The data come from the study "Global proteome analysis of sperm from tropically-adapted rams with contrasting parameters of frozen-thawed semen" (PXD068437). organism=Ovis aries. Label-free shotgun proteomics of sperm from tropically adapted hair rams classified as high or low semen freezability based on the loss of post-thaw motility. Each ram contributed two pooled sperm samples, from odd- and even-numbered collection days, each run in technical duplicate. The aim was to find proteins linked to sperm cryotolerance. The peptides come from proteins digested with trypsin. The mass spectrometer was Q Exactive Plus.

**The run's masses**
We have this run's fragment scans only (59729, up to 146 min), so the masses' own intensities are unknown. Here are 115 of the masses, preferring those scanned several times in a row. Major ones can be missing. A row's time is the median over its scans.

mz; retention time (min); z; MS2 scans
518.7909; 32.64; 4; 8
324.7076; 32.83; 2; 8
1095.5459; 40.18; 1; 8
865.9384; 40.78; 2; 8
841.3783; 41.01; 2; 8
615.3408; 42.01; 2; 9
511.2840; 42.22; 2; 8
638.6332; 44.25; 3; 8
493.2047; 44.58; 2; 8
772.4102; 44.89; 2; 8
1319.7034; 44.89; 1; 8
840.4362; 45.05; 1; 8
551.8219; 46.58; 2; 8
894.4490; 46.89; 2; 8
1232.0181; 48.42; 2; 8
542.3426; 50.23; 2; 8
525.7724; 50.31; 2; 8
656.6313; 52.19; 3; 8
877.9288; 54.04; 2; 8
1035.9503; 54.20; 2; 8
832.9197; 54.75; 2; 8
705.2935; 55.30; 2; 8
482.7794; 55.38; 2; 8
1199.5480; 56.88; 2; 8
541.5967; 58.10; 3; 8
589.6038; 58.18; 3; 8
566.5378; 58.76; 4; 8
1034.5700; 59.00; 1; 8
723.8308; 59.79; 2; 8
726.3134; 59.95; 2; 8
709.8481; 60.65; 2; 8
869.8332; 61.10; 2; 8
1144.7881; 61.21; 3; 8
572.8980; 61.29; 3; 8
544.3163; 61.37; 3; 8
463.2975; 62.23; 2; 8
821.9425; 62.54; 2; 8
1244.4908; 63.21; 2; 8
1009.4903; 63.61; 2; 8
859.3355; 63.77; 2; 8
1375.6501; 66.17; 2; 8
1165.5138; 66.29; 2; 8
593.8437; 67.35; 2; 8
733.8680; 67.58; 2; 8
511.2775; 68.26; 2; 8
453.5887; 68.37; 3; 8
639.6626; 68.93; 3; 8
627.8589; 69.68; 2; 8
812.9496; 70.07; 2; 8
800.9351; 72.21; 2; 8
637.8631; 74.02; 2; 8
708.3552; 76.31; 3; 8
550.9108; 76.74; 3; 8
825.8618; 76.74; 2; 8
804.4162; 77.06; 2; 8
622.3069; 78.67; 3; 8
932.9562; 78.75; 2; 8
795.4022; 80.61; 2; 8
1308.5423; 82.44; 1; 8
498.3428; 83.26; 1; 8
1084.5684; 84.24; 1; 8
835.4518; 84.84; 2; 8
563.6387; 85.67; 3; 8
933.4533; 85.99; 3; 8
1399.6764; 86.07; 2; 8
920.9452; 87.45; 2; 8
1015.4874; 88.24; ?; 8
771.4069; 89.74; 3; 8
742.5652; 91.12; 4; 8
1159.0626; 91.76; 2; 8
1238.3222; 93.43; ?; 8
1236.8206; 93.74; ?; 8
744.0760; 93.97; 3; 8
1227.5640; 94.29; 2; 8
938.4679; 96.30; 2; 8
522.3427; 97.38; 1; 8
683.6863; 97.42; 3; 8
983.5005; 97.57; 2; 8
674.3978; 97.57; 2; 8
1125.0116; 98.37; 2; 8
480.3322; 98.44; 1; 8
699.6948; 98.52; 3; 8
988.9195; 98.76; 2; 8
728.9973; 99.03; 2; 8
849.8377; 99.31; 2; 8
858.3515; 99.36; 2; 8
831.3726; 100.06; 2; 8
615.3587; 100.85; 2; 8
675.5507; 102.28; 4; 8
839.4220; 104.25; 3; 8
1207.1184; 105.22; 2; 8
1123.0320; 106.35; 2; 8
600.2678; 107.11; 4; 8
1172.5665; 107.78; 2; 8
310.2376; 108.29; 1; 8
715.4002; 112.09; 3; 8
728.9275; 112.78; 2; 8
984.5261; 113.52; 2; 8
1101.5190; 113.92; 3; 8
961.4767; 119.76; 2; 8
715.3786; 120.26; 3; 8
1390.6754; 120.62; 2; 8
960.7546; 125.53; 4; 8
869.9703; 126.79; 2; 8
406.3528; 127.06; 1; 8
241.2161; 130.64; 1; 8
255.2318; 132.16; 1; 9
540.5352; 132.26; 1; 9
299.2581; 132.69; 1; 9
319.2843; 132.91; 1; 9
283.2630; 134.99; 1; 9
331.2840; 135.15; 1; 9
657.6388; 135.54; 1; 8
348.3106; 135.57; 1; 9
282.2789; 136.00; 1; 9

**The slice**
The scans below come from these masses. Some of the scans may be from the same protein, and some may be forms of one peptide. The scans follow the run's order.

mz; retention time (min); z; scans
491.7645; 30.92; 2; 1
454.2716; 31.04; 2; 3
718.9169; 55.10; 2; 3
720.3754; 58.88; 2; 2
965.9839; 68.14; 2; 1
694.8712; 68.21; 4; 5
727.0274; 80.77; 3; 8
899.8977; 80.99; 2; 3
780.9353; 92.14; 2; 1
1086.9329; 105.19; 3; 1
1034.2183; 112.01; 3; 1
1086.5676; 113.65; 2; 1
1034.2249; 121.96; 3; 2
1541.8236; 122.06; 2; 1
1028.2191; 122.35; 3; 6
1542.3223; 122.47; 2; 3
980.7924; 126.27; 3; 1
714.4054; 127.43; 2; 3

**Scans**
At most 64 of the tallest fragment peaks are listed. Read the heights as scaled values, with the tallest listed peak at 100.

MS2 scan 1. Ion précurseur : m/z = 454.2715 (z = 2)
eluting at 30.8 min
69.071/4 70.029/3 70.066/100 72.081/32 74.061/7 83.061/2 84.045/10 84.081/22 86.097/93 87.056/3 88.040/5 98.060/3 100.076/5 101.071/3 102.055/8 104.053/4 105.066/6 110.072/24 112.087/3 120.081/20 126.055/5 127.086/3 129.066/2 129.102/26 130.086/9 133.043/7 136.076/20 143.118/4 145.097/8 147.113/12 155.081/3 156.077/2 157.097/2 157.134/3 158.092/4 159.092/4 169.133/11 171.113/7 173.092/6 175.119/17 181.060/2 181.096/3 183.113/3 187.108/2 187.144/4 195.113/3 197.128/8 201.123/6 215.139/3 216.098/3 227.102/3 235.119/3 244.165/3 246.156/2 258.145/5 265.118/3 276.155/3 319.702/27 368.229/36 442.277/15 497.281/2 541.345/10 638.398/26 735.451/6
Likeliest peptide: ATPPVGPLR
Assignment confidence: high
Alternatives: none close
Protein: Carboxylic ester hydrolase (JEQ12_004996, A0A835ZSH4)
Labelled peaks: y1 = 175.119; y4 = 442.277; y5 = 541.345; y6 = 638.398; y6²⁺ = 319.702; y7 = 735.451; y7²⁺ = 368.229; b2 = 173.092; y1-NH3 = 158.092; b2-H2O = 155.081; a2 = 145.097; int VG-CO = 129.102; int VG = 157.097; int PV-CO = 169.133; int PP = 195.113; int PV = 197.128; immonium P = 70.066; immonium V = 72.081; immonium T = 74.061; immonium L/I = 86.097; immonium R-NH3 = 112.087

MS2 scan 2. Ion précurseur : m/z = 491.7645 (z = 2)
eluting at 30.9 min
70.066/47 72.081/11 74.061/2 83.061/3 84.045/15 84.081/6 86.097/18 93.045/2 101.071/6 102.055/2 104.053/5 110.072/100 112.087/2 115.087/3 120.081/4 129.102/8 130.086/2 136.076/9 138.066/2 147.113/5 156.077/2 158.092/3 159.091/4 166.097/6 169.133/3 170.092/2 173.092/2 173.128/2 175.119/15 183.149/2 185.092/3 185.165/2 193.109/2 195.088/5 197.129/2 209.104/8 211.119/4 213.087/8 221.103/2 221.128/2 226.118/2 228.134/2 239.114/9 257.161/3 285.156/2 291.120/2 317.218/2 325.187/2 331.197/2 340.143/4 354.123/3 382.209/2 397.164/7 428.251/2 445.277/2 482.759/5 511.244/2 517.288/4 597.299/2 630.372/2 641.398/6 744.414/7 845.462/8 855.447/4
Likeliest peptide: HTNLGWVR
Assignment confidence: high
Alternatives: none close
Protein: Carboxylic ester hydrolase (JEQ12_004996, A0A835ZSH4)
Labelled peaks: y1 = 175.119; y4 = 517.288; y5 = 630.372; y6 = 744.414; y7 = 845.462; b2 = 239.114; y1-NH3 = 158.092; y2-NH3 = 257.161; b2-H2O = 221.103; a2 = 211.119; p-H2O²⁺ = 482.759; int NL = 228.134; int NLG = 285.156; immonium V = 72.081; immonium T = 74.061; immonium L/I = 86.097; immonium H = 110.072; immonium R-NH3 = 112.087; immonium W = 159.091

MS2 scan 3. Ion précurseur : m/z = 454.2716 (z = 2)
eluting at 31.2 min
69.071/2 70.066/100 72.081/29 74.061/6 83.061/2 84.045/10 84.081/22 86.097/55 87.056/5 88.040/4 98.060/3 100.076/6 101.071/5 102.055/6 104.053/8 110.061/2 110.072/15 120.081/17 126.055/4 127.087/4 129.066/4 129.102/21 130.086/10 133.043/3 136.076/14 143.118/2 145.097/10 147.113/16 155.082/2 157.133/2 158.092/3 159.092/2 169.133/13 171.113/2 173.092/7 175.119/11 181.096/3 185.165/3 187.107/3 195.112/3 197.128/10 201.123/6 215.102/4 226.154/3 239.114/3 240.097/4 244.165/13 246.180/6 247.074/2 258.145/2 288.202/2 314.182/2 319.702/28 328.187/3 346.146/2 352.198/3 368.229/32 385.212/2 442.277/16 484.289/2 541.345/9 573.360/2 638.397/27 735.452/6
The same precursor as scan 1 and at about the same time. Recurring here: that scan's b2, y1, y4, y5, y6, y6²⁺, y7 and y7²⁺.
Likeliest peptide: ATPPVGPLR
Assignment confidence: high
Alternatives: none close
Protein: Carboxylic ester hydrolase (JEQ12_004996, A0A835ZSH4)
Labelled peaks: y1 = 175.119; y2 = 288.202; y4 = 442.277; y5 = 541.345; y6 = 638.397; y6²⁺ = 319.702; y7 = 735.452; y7²⁺ = 368.229; b2 = 173.092; y1-NH3 = 158.092; b2-H2O = 155.082; a2 = 145.097; int PV-CO = 169.133; int PP = 195.112; int PV = 197.128; immonium P = 70.066; immonium V = 72.081; immonium T = 74.061; immonium L/I = 86.097

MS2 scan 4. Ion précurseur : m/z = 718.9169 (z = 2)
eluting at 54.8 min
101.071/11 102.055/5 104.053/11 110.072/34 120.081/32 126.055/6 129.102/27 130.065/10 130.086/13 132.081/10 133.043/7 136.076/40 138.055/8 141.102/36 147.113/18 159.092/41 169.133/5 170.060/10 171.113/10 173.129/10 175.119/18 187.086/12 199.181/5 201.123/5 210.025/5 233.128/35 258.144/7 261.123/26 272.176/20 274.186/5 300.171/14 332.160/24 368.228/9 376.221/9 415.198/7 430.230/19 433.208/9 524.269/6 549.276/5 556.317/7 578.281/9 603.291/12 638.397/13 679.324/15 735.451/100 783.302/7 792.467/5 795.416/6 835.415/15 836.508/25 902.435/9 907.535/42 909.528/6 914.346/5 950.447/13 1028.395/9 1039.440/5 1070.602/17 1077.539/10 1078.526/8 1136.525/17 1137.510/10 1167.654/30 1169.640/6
Compared with scan 3, the neutral mass is about 529.29 Da heavier. The peaks in common include scan 3's y1, y6, y7 and y7²⁺.
Likeliest peptide: LGVPYATPPVGPLR
Assignment confidence: high
Alternatives: none close
Protein: Carboxylic ester hydrolase (JEQ12_004996, A0A835ZSH4)
Labelled peaks: y1 = 175.119; y6 = 638.397; y7 = 735.451; y7²⁺ = 368.228; y8 = 836.508; y9 = 907.535; y10 = 1070.602; y11 = 1167.654; b2 = 171.113; int PYA = 332.160; int PYAT = 433.208; immonium Y = 136.076

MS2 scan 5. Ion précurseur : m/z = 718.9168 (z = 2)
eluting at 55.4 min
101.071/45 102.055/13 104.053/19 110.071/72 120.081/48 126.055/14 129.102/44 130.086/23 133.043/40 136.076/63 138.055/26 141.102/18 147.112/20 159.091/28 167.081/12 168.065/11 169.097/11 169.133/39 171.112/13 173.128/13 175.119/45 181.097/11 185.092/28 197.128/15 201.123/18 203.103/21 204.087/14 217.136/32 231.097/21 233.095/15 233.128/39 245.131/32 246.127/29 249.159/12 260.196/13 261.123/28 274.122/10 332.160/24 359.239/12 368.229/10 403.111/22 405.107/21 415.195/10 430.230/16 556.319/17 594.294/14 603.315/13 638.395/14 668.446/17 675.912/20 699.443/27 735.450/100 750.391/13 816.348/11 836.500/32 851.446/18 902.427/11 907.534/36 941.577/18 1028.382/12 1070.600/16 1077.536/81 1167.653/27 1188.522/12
Same precursor as scan 4. Recurring here: that scan's y1, y6, y7, y7²⁺, y8, y9, y10 and y11.
Likeliest peptide: LGVPYATPPVGPLR
Assignment confidence: high
Alternatives: none close
Protein: Carboxylic ester hydrolase (JEQ12_004996, A0A835ZSH4)
Labelled peaks: y1 = 175.119; y6 = 638.395; y7 = 735.450; y7²⁺ = 368.229; y8 = 836.500; y9 = 907.534; y10 = 1070.600; y11 = 1167.653; b2 = 171.112; int PYA = 332.160; immonium Y = 136.076

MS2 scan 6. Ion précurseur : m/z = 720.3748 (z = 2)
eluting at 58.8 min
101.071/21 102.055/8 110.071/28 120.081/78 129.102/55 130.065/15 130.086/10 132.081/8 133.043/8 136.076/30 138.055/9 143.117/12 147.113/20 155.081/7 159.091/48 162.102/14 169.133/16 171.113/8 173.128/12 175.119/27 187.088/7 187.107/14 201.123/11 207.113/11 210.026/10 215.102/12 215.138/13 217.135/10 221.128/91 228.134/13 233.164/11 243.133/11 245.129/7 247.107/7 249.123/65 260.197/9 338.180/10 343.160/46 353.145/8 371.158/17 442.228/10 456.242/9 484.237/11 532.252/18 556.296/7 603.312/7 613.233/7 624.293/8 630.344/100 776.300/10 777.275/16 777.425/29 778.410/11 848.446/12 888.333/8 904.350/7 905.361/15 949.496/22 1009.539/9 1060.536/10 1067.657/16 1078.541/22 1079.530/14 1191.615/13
Likeliest peptide: TFIETAFPGSELK
Assignment confidence: high
Alternatives: none close
Protein: ABC transporter domain-containing protein (JEQ12_012407, A0A835ZKT0)
Labelled peaks: y1 = 147.113; y2 = 260.197; y6 = 630.344; y7 = 777.425; y8 = 848.446; y9 = 949.496; y10 = 1078.541; y11 = 1191.615; b2 = 249.123; y1-H2O = 129.102; y1-NH3 = 130.086; y10-H2O = 1060.536; a2 = 221.128; int PGSE = 371.158; int PGSEL = 484.237; immonium E = 102.055; immonium F = 120.081

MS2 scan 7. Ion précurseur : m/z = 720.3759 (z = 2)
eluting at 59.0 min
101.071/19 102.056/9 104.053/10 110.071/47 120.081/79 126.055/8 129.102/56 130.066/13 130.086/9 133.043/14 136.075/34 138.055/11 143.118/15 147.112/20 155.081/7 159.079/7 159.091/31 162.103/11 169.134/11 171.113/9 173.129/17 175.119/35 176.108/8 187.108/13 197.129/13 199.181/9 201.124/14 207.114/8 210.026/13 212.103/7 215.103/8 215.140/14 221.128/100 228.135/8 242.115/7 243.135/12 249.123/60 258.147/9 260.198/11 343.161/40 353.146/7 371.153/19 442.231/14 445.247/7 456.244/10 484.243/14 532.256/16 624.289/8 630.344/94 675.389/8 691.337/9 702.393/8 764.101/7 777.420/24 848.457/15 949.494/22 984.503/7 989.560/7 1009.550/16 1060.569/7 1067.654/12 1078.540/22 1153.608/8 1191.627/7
The same precursor as scan 6 and at about the same time. Shared peaks include scan 6's y1, y2, y6, y7, y8, y9, y10 and y11.
Likeliest peptide: TFIETAFPGSELK
Assignment confidence: high
Alternatives: none close
Protein: ABC transporter domain-containing protein (JEQ12_012407, A0A835ZKT0)
Labelled peaks: y1 = 147.112; y2 = 260.198; y6 = 630.344; y7 = 777.420; y8 = 848.457; y9 = 949.494; y10 = 1078.540; y11 = 1191.627; b2 = 249.123; y1-H2O = 129.102; y1-NH3 = 130.086; a2 = 221.128; int PGS = 242.115; int PGSE = 371.153; int PGSEL = 484.243; immonium E = 102.056; immonium F = 120.081

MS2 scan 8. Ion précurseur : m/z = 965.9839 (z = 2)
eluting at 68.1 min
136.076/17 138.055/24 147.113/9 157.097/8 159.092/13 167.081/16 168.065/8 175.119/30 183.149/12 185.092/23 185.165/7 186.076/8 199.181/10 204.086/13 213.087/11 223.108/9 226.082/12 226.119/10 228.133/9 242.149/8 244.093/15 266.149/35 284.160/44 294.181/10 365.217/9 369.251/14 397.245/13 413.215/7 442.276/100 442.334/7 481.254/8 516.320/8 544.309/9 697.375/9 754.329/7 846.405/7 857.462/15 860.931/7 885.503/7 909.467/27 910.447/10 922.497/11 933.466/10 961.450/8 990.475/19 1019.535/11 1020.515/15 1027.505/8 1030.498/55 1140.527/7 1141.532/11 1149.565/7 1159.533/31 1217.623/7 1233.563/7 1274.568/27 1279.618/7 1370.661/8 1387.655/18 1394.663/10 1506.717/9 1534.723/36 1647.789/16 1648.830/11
Likeliest peptide: PSVIFLDEPSTGMDPVAR
Assignment confidence: high
Alternatives: none close
Protein: ABC transporter domain-containing protein (JEQ12_012407, A0A835ZKT0)
Labelled peaks: y1 = 175.119; y4 = 442.276; y8 = 846.405; y10 = 1030.498; y11 = 1159.533; y12 = 1274.568; y13 = 1387.655; y14 = 1534.723; y15 = 1647.789; b2 = 185.092; b3 = 284.160; b4 = 397.245; b5 = 544.309; y11-H2O = 1141.532; b2-H2O = 167.081; b3-H2O = 266.149; a2 = 157.097; a4 = 369.251; a5 = 516.320; int DP = 213.087

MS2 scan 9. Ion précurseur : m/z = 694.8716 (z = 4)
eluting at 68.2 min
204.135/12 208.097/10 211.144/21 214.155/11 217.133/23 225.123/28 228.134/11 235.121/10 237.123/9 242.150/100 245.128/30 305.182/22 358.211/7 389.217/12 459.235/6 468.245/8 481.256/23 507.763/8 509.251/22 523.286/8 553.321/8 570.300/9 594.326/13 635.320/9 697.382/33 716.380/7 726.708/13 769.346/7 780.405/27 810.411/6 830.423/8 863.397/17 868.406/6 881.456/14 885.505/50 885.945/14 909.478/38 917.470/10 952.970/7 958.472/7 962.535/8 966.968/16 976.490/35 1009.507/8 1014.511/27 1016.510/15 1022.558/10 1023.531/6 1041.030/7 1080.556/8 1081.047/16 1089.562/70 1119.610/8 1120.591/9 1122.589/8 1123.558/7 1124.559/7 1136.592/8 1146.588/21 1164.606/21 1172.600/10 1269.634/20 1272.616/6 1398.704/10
Likeliest peptide: LQFPLPTSQRPLEPGTPHWANYVK
Assignment confidence: high
Alternatives: none close
Protein: Galactokinase (JEQ12_002450, A0A6P3YP77)
Labelled peaks: y4 = 523.286; y5 = 594.326; y6 = 780.405; y7 = 917.470; y7²⁺ = 459.235; y8 = 1014.511; y8²⁺ = 507.763; y10 = 1172.600; y11 = 1269.634; y11²⁺ = 635.320; y18²⁺ = 1041.030; y19²⁺ = 1089.562; y19³⁺ = 726.708; b2 = 242.150; b3 = 389.217; y19-H2O²⁺ = 1080.556; y19-NH3²⁺ = 1081.047; b2-NH3 = 225.123; a2 = 214.155; int FPL = 358.211; int PTSQR = 570.300; int PHWANY = 769.346

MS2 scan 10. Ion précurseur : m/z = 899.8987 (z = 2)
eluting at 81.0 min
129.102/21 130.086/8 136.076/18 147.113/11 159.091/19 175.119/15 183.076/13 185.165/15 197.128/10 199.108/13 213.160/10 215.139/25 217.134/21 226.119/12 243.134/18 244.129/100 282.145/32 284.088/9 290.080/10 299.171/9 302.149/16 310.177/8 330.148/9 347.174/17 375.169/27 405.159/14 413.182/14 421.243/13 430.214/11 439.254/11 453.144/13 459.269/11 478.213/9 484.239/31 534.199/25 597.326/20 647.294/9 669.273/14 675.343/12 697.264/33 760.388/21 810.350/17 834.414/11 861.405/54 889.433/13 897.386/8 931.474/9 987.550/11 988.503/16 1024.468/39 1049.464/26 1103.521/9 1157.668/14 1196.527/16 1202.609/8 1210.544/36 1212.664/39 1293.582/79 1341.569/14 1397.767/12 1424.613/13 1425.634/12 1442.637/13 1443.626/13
Likeliest peptide: none found

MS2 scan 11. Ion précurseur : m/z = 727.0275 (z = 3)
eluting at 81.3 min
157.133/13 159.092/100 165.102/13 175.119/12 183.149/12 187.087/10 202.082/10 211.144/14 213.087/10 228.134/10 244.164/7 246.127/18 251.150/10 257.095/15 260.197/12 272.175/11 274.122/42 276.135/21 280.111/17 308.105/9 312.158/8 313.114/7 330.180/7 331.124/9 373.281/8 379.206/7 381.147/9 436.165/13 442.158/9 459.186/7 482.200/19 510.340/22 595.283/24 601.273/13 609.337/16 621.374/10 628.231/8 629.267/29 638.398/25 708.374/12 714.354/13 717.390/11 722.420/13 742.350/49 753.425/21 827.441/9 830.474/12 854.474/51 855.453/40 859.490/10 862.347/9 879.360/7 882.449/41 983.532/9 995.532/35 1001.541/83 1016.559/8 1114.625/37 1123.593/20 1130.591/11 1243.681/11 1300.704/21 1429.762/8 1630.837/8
Likeliest peptide: LC(cam)FQNSEWLFTDQHILK
Assignment confidence: high
Alternatives: none close
Protein: Carboxylic ester hydrolase (JEQ12_004996, A0A835ZSH4)
Labelled peaks: y2 = 260.197; y3 = 373.281; y4 = 510.340; y5 = 638.398; y6 = 753.425; y7 = 854.474; y8 = 1001.541; y9 = 1114.625; y10 = 1300.704; b2 = 274.122; b7 = 879.360; y5-NH3 = 621.374; y8-H2O = 983.532; b7-NH3 = 862.347; a2 = 246.127; int NS = 202.082; int HI = 251.150; int FQ = 276.135; int C(cam)F-CO = 280.111; int C(cam)F = 308.105; int NSE-H2O = 313.114; int NSE = 331.124; int QHI = 379.206; int C(cam)FQ = 436.165; int QNSE = 459.186; int TDQH = 482.200; immonium W = 159.092
Another precursor seems to contribute: ETVQLC(cam)LSTVFR, charge 2, m/z 726.88; its peaks: y1 = 175.119; y5 = 609.337; y6 = 722.420; y7 = 882.449; y8 = 995.532; y9 = 1123.593

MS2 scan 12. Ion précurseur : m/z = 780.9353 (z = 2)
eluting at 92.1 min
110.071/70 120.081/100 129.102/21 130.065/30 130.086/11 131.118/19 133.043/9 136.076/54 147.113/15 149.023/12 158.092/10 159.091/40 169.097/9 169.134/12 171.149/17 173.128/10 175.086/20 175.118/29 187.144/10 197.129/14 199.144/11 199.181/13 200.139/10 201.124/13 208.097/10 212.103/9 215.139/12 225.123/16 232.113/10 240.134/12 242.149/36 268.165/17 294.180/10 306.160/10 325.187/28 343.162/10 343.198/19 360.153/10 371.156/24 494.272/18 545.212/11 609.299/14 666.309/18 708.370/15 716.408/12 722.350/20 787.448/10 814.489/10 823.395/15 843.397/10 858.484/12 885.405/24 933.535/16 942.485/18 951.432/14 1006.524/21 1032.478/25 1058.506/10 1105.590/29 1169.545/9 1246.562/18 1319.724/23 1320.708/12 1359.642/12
Likeliest peptide: LQTIVNLLNEEFK
Assignment confidence: high
Alternatives: none close
Protein: Uncharacterized protein (A0AC11EJE7)
Labelled peaks: y1 = 147.113; y2 = 294.180; y5 = 666.309; y8 = 1006.524; y9 = 1105.590; y11 = 1319.724; b2 = 242.149; b3 = 343.198; y1-H2O = 129.102; y1-NH3 = 130.086; b2-NH3 = 225.123; b3-H2O = 325.187; immonium F = 120.081

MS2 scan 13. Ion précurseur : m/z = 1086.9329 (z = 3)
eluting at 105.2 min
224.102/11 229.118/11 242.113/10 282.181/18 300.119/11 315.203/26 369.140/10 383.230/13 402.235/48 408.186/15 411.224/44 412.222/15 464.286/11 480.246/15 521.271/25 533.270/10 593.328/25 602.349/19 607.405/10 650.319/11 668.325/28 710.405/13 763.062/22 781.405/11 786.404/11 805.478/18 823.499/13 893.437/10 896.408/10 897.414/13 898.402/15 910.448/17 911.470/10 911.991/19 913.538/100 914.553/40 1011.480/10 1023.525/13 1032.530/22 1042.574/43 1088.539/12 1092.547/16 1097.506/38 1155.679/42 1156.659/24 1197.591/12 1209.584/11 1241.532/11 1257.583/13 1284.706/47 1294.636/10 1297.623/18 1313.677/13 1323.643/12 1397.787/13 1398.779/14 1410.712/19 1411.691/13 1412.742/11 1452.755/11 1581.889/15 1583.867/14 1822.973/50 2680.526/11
Likeliest peptide: VLIPALESLPDSSLPSGPSLELEPTLTVSPAK as its M+1 isotope
Assignment confidence: fairly high
Alternatives: none close
Protein: Uncharacterized protein (A0AC11EJE7)
Labelled peaks: y3 = 315.203; y4 = 402.235; y6 = 602.349; y9 = 913.538; y10 = 1042.574; y11 = 1155.679; y12 = 1284.706; y13 = 1397.787; y15 = 1581.889; y18 = 1822.973; y18²⁺ = 911.991; b8 = 823.499; b8-H2O = 805.478; int PSG-H2O = 224.102; int PSG = 242.113; int IPA = 282.181; int PDS = 300.119; int PALE = 411.224; y13 iso1 = 1398.779

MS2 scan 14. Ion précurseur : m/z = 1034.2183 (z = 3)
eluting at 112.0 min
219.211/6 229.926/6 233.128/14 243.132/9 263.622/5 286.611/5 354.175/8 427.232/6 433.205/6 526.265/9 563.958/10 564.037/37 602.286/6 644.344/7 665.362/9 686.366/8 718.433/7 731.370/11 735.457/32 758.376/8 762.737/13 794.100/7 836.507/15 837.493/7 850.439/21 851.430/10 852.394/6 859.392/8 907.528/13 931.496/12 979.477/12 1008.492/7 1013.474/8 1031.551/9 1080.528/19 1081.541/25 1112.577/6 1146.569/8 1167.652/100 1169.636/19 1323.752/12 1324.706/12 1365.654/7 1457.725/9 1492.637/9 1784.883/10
Likeliest peptide: GTQASVLGNDM(ox)LVNVFLGVPYATPPVGPLR as its M+2 isotope
Assignment confidence: low
Alternatives: none close
Protein: Carboxylic ester hydrolase (JEQ12_004996, A0A835ZSH4), if the peptide is right
Labelled peaks: y7 = 735.457; y8 = 836.507; y9 = 907.528; y11 = 1167.652; y13 = 1323.752; y7-NH3 = 718.433; b6-H2O = 526.265

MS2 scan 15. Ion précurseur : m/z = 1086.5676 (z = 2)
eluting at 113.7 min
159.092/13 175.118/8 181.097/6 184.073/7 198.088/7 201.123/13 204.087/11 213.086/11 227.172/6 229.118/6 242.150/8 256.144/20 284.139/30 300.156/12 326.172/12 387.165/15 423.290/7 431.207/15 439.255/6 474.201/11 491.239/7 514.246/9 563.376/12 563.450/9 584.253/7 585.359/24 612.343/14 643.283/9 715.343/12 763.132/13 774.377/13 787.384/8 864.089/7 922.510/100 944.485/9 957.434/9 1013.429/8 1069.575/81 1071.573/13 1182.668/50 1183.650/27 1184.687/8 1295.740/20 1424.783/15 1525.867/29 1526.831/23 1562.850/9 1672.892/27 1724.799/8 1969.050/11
Likeliest peptide: NTPWFTELLFPVNPSVGPR as its M+1 isotope
Assignment confidence: high
Alternatives: none close
Protein: ABC transporter domain-containing protein (JEQ12_012407, A0A835ZKT0)
Labelled peaks: y1 = 175.118; y6 = 612.343; y9 = 922.510; y10 = 1069.575; y11 = 1182.668; y12 = 1295.740; y13 = 1424.783; y15 = 1672.892; b2-H2O = 198.088; int PW-CO = 256.144; int PW = 284.139; int PWF = 431.207; int PWFTEL = 774.377; immonium W = 159.092

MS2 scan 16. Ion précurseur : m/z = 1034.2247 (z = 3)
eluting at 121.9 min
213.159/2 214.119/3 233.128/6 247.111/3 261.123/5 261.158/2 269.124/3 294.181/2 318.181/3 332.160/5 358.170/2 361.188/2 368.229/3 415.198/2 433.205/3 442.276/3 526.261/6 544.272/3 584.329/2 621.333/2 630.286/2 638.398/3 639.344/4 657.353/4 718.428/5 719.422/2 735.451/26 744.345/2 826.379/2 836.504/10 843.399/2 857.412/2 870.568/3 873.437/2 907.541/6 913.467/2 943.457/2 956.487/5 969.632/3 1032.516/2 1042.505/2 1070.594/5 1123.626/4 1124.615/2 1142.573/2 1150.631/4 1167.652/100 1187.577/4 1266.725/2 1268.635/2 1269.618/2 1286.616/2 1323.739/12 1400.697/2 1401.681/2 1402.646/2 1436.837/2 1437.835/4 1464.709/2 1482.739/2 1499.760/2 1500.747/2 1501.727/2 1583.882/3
Likeliest peptide: GTQASVLGNDM(ox)LVNVFLGVPYATPPVGPLR as its M+2 isotope
Assignment confidence: fairly high
Alternatives: none close
Protein: Carboxylic ester hydrolase (JEQ12_004996, A0A835ZSH4)
Labelled peaks: y4 = 442.276; y6 = 638.398; y7 = 735.451; y7²⁺ = 368.229; y8 = 836.504; y9 = 907.541; y10 = 1070.594; y11 = 1167.652; y11²⁺ = 584.329; y12 = 1266.725; y13 = 1323.739; y14 = 1436.837; y15 = 1583.882; b4 = 358.170; b6 = 544.272; b7 = 657.353; b10 = 943.457; y7-NH3 = 718.428; y11-NH3 = 1150.631; b3-H2O = 269.124; b6-H2O = 526.261; b7-H2O = 639.344; int VL = 213.159; int VN = 214.119; int PY-CO = 233.128; int PY = 261.123; int FL = 261.158; int PPV = 294.181; int FLG = 318.181; int PYA = 332.160; int NVF = 361.188; int PYAT = 433.205; y14 iso1 = 1437.835

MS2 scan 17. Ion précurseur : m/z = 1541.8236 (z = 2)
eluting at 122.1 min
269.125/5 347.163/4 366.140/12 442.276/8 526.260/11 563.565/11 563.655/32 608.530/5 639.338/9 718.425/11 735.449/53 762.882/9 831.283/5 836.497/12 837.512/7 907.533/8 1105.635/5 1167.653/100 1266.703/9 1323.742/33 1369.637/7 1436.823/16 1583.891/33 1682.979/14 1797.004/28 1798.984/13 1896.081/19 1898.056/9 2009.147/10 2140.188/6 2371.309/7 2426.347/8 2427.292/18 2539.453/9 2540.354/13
Relative to scan 4, this peptide measures about 1645.81 Da heavier. The peaks in common include scan 4's y7, y8, y9 and y11.
Likeliest peptide: GTQASVLGNDMLVNVFLGVPYATPPVGPLR
Assignment confidence: fairly high
Alternatives: none close
Protein: Carboxylic ester hydrolase (JEQ12_004996, A0A835ZSH4)
Labelled peaks: y4 = 442.276; y7 = 735.449; y8 = 836.497; y9 = 907.533; y11 = 1167.653; y12 = 1266.703; y13 = 1323.742; y14 = 1436.823; y15 = 1583.891; y16 = 1682.979; y17 = 1797.004; y18 = 1896.081; y19 = 2009.147; y20 = 2140.188; y7-NH3 = 718.425; b3-H2O = 269.125; b6-H2O = 526.260; b7-H2O = 639.338

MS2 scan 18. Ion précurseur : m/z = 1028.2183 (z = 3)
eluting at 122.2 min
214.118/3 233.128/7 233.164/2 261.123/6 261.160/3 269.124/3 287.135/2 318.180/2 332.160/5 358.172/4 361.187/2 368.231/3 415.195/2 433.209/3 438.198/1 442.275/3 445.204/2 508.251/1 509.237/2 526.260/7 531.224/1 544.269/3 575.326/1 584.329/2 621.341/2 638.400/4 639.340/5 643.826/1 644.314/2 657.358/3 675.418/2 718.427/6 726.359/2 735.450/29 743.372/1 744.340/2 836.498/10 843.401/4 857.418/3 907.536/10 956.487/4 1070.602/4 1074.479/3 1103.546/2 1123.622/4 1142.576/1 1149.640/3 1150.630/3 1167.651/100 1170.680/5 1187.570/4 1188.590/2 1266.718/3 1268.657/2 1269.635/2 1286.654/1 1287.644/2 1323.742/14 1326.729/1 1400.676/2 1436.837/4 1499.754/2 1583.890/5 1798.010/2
The same neutral mass as scan 17, in a different charge state and at about the same time. Recurring here: that scan's y7, y8, y9, y11, y12, y13, y14 and y15.
Likeliest peptide: GTQASVLGNDMLVNVFLGVPYATPPVGPLR
Assignment confidence: high
Alternatives: none close
Protein: Carboxylic ester hydrolase (JEQ12_004996, A0A835ZSH4)
Labelled peaks: y4 = 442.275; y6 = 638.400; y7 = 735.450; y7²⁺ = 368.231; y8 = 836.498; y9 = 907.536; y10 = 1070.602; y11 = 1167.651; y11²⁺ = 584.329; y12 = 1266.718; y13 = 1323.742; y14 = 1436.837; y15 = 1583.890; b3 = 287.135; b4 = 358.172; b5 = 445.204; b6 = 544.269; b7 = 657.358; b11 = 1074.479; b12 = 1187.570; b13 = 1286.654; b14 = 1400.676; b15 = 1499.754; y7-NH3 = 718.427; y11-H2O = 1149.640; y11-NH3 = 1150.630; y11-H2O²⁺ = 575.326; b3-H2O = 269.124; b6-H2O = 526.260; b7-H2O = 639.340; int VN = 214.118; int PY-CO = 233.128; int FL-CO = 233.164; int PY = 261.123; int FL = 261.160; int FLG = 318.180; int PYA = 332.160; int NVF = 361.187; int PYAT = 433.209

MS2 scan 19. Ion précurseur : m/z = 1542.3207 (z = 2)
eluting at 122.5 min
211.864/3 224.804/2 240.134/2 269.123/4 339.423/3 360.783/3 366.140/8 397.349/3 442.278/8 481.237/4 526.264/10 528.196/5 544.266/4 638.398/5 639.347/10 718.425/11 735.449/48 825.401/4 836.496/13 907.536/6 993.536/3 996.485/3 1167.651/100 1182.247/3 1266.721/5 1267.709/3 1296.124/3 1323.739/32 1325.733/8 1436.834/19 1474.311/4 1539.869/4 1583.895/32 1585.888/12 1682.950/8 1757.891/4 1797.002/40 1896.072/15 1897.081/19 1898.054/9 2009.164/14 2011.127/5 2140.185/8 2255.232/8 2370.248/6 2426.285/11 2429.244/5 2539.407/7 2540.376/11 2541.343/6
Likeliest peptide: GTQASVLGNDMLVNVFLGVPYATPPVGPLR as its M+1 isotope
Assignment confidence: medium
Alternatives: GTQASVLGN(deam)DMLVNVFLGVPYATPPVGPLR (very low)
Protein: Carboxylic ester hydrolase (JEQ12_004996, A0A835ZSH4)
Labelled peaks (top candidate): y4 = 442.278; y6 = 638.398; y7 = 735.449; y8 = 836.496; y9 = 907.536; y11 = 1167.651; y12 = 1266.721; y13 = 1323.739; y14 = 1436.834; y15 = 1583.895; y16 = 1682.950; y17 = 1797.002; y18 = 1896.072; y19 = 2009.164; y20 = 2140.185; y21 = 2255.232; y23 = 2426.285; b6 = 544.266; y7-NH3 = 718.425; b3-H2O = 269.123; b6-H2O = 526.264; b7-H2O = 639.347; y18 iso1 = 1897.081

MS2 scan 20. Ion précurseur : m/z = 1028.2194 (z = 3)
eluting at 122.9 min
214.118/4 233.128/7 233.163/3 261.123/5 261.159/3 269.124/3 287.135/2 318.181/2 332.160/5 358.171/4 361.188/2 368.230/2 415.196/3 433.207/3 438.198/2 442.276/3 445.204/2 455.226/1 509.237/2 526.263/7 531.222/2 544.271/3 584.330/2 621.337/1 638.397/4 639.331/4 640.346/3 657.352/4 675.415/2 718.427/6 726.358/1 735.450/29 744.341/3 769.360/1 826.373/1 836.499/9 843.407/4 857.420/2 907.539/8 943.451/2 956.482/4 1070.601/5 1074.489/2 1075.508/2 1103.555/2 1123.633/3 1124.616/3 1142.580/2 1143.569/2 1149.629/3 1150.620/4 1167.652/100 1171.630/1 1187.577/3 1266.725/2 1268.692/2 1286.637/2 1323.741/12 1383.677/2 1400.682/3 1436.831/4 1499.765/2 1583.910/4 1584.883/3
Same precursor as scan 18. Shared peaks include that scan's y9, y10, y11, y11²⁺, y12, y13, y14 and y15.
Likeliest peptide: GTQASVLGNDMLVNVFLGVPYATPPVGPLR
Assignment confidence: high
Alternatives: none close
Protein: Carboxylic ester hydrolase (JEQ12_004996, A0A835ZSH4)
Labelled peaks: y4 = 442.276; y6 = 638.397; y7 = 735.450; y7²⁺ = 368.230; y8 = 836.499; y9 = 907.539; y10 = 1070.601; y11 = 1167.652; y11²⁺ = 584.330; y12 = 1266.725; y13 = 1323.741; y14 = 1436.831; y15 = 1583.910; b3 = 287.135; b4 = 358.171; b5 = 445.204; b6 = 544.271; b7 = 657.352; b10 = 943.451; b11 = 1074.489; b12 = 1187.577; b13 = 1286.637; b14 = 1400.682; b15 = 1499.765; y7-NH3 = 718.427; y11-H2O = 1149.629; y11-NH3 = 1150.620; b3-H2O = 269.124; b6-H2O = 526.263; b14-NH3 = 1383.677; int VN = 214.118; int PY-CO = 233.128; int FL-CO = 233.163; int PY = 261.123; int FL = 261.159; int FLG = 318.181; int PYA = 332.160; int NVF = 361.188; int PYAT = 433.207

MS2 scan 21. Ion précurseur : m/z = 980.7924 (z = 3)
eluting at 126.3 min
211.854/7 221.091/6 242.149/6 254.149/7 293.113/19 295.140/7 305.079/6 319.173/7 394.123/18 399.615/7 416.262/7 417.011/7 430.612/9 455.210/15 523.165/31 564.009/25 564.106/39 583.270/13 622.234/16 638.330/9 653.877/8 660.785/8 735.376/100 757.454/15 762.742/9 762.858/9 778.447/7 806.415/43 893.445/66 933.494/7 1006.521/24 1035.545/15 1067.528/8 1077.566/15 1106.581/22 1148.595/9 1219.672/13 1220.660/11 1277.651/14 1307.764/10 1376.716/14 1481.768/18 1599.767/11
Likeliest peptide: DDYEVSC(cam)PELDQLVEAALSAPGVYGSR
Assignment confidence: high
Alternatives: none close
Protein: Galactokinase (JEQ12_002450, A0A6P3YP77)
Labelled peaks: y3 = 319.173; y6 = 638.330; y7 = 735.376; y8 = 806.415; y9 = 893.445; y10 = 1006.521; y11 = 1077.566; y12 = 1148.595; y13 = 1277.651; y14 = 1376.716; b3 = 394.123; b4 = 523.165; b5 = 622.234; int YG = 221.091; int QL = 242.149; int PGV = 254.149; int YE = 293.113; int PELD = 455.210; int PELDQ = 583.270

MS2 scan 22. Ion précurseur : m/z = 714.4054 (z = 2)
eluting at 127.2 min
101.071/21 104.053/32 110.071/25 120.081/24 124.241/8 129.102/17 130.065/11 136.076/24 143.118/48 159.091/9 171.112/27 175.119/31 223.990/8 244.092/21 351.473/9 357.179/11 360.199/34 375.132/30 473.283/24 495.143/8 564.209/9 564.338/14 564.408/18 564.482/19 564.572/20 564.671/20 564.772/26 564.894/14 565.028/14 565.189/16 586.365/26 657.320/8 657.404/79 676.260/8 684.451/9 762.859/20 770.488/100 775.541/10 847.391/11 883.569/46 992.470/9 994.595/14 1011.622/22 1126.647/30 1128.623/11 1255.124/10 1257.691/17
Likeliest peptide: GIMDQLIALLGQR
Assignment confidence: high
Alternatives: none close
Protein: Galactokinase (JEQ12_002450, A0A6P3YP77)
Labelled peaks: y1 = 175.119; y3 = 360.199; y4 = 473.283; y5 = 586.365; y6 = 657.404; y7 = 770.488; y8 = 883.569; y9 = 1011.622; y10 = 1126.647; y11 = 1257.691; b2 = 171.112; y9-NH3 = 994.595; a2 = 143.118; int DQ = 244.092; int MDQ = 375.132; immonium Q = 101.071; immonium M = 104.053

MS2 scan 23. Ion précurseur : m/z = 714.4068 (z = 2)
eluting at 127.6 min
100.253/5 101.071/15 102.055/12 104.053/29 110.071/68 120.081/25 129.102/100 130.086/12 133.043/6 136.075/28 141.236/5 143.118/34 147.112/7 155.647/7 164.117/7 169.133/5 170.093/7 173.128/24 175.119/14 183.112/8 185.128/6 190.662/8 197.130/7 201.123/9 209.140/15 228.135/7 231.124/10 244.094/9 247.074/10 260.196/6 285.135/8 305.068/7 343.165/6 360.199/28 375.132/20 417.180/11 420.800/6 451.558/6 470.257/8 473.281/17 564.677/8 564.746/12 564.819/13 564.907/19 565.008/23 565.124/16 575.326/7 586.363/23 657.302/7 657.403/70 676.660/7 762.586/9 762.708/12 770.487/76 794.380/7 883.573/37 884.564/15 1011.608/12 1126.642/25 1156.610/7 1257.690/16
The same precursor as scan 22 and at about the same time. Recurring here: scan 22's y3, y4, y5, y6, y7, y8, y10 and y11.
Likeliest peptide: GIMDQLIALLGQR
Assignment confidence: high
Alternatives: none close
Protein: Galactokinase (JEQ12_002450, A0A6P3YP77)
Labelled peaks: y1 = 175.119; y3 = 360.199; y4 = 473.281; y5 = 586.363; y6 = 657.403; y7 = 770.487; y8 = 883.573; y10 = 1126.642; y11 = 1257.690; b4 = 417.180; a2 = 143.118; int MDQ = 375.132; int DQLI = 470.257; immonium Q = 101.071; immonium M = 104.053

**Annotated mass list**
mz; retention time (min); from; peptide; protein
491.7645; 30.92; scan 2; HTNLGWVR; Carboxylic ester hydrolase (A0A835ZSH4)
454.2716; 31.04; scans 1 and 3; ATPPVGPLR; Carboxylic ester hydrolase (A0A835ZSH4)
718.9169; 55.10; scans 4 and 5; LGVPYATPPVGPLR; Carboxylic ester hydrolase (A0A835ZSH4)
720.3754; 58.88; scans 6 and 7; TFIETAFPGSELK; ABC transporter domain-containing protein (A0A835ZKT0)
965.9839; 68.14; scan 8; PSVIFLDEPSTGMDPVAR; ABC transporter domain-containing protein (A0A835ZKT0)
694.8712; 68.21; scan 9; LQFPLPTSQRPLEPGTPHWANYVK; Galactokinase (A0A6P3YP77)
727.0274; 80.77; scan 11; LC(cam)FQNSEWLFTDQHILK; Carboxylic ester hydrolase (A0A835ZSH4)
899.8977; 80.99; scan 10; unknown; -
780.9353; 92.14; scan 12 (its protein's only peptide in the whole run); LQTIVNLLNEEFK; Uncharacterized protein (A0AC11EJE7) (rests on one peptide)
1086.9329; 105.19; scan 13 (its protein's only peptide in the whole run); VLIPALESLPDSSLPSGPSLELEPTLTVSPAK as its M+1 isotope; Uncharacterized protein (A0AC11EJE7) (rests on one peptide)
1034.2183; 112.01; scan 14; GTQASVLGNDM(ox)LVNVFLGVPYATPPVGPLR as its M+2 isotope (uncertain); Carboxylic ester hydrolase (A0A835ZSH4), if the peptide is right
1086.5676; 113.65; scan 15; NTPWFTELLFPVNPSVGPR as its M+1 isotope; ABC transporter domain-containing protein (A0A835ZKT0)
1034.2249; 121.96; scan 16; GTQASVLGNDM(ox)LVNVFLGVPYATPPVGPLR as its M+2 isotope; Carboxylic ester hydrolase (A0A835ZSH4)
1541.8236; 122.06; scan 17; GTQASVLGNDMLVNVFLGVPYATPPVGPLR; Carboxylic ester hydrolase (A0A835ZSH4)
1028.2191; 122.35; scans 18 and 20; GTQASVLGNDMLVNVFLGVPYATPPVGPLR; Carboxylic ester hydrolase (A0A835ZSH4)
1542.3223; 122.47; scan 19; GTQASVLGNDMLVNVFLGVPYATPPVGPLR as its M+1 isotope (uncertain); Carboxylic ester hydrolase (A0A835ZSH4)
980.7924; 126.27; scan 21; DDYEVSC(cam)PELDQLVEAALSAPGVYGSR; Galactokinase (A0A6P3YP77)
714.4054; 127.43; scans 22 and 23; GIMDQLIALLGQR; Galactokinase (A0A6P3YP77)

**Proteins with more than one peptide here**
- Scans 1, 2, 3, 4, 5, 11, 16, 17, 18, 19 and 20: 5 peptides of Carboxylic ester hydrolase (JEQ12_004996, A0A835ZSH4). These scans cover residues 35-72 and 94-110 of its 576 residues. Scan 14 may belong here too.
- Scans 6, 7, 8 and 15: 3 peptides of ABC transporter domain-containing protein (JEQ12_012407, A0A835ZKT0). These scans cover residues 160-178, 1497-1514 and 1593-1605 of its 2240 residues.
- Scans 9, 21, 22 and 23: 3 peptides of Galactokinase (JEQ12_002450, A0A6P3YP77). These scans cover residues 88-111, 183-195 and 316-342 of its 392 residues.
- Scans 12 and 13: 2 peptides of Uncharacterized protein (A0AC11EJE7). These scans cover residues 227-258 and 393-405 of its 411 residues.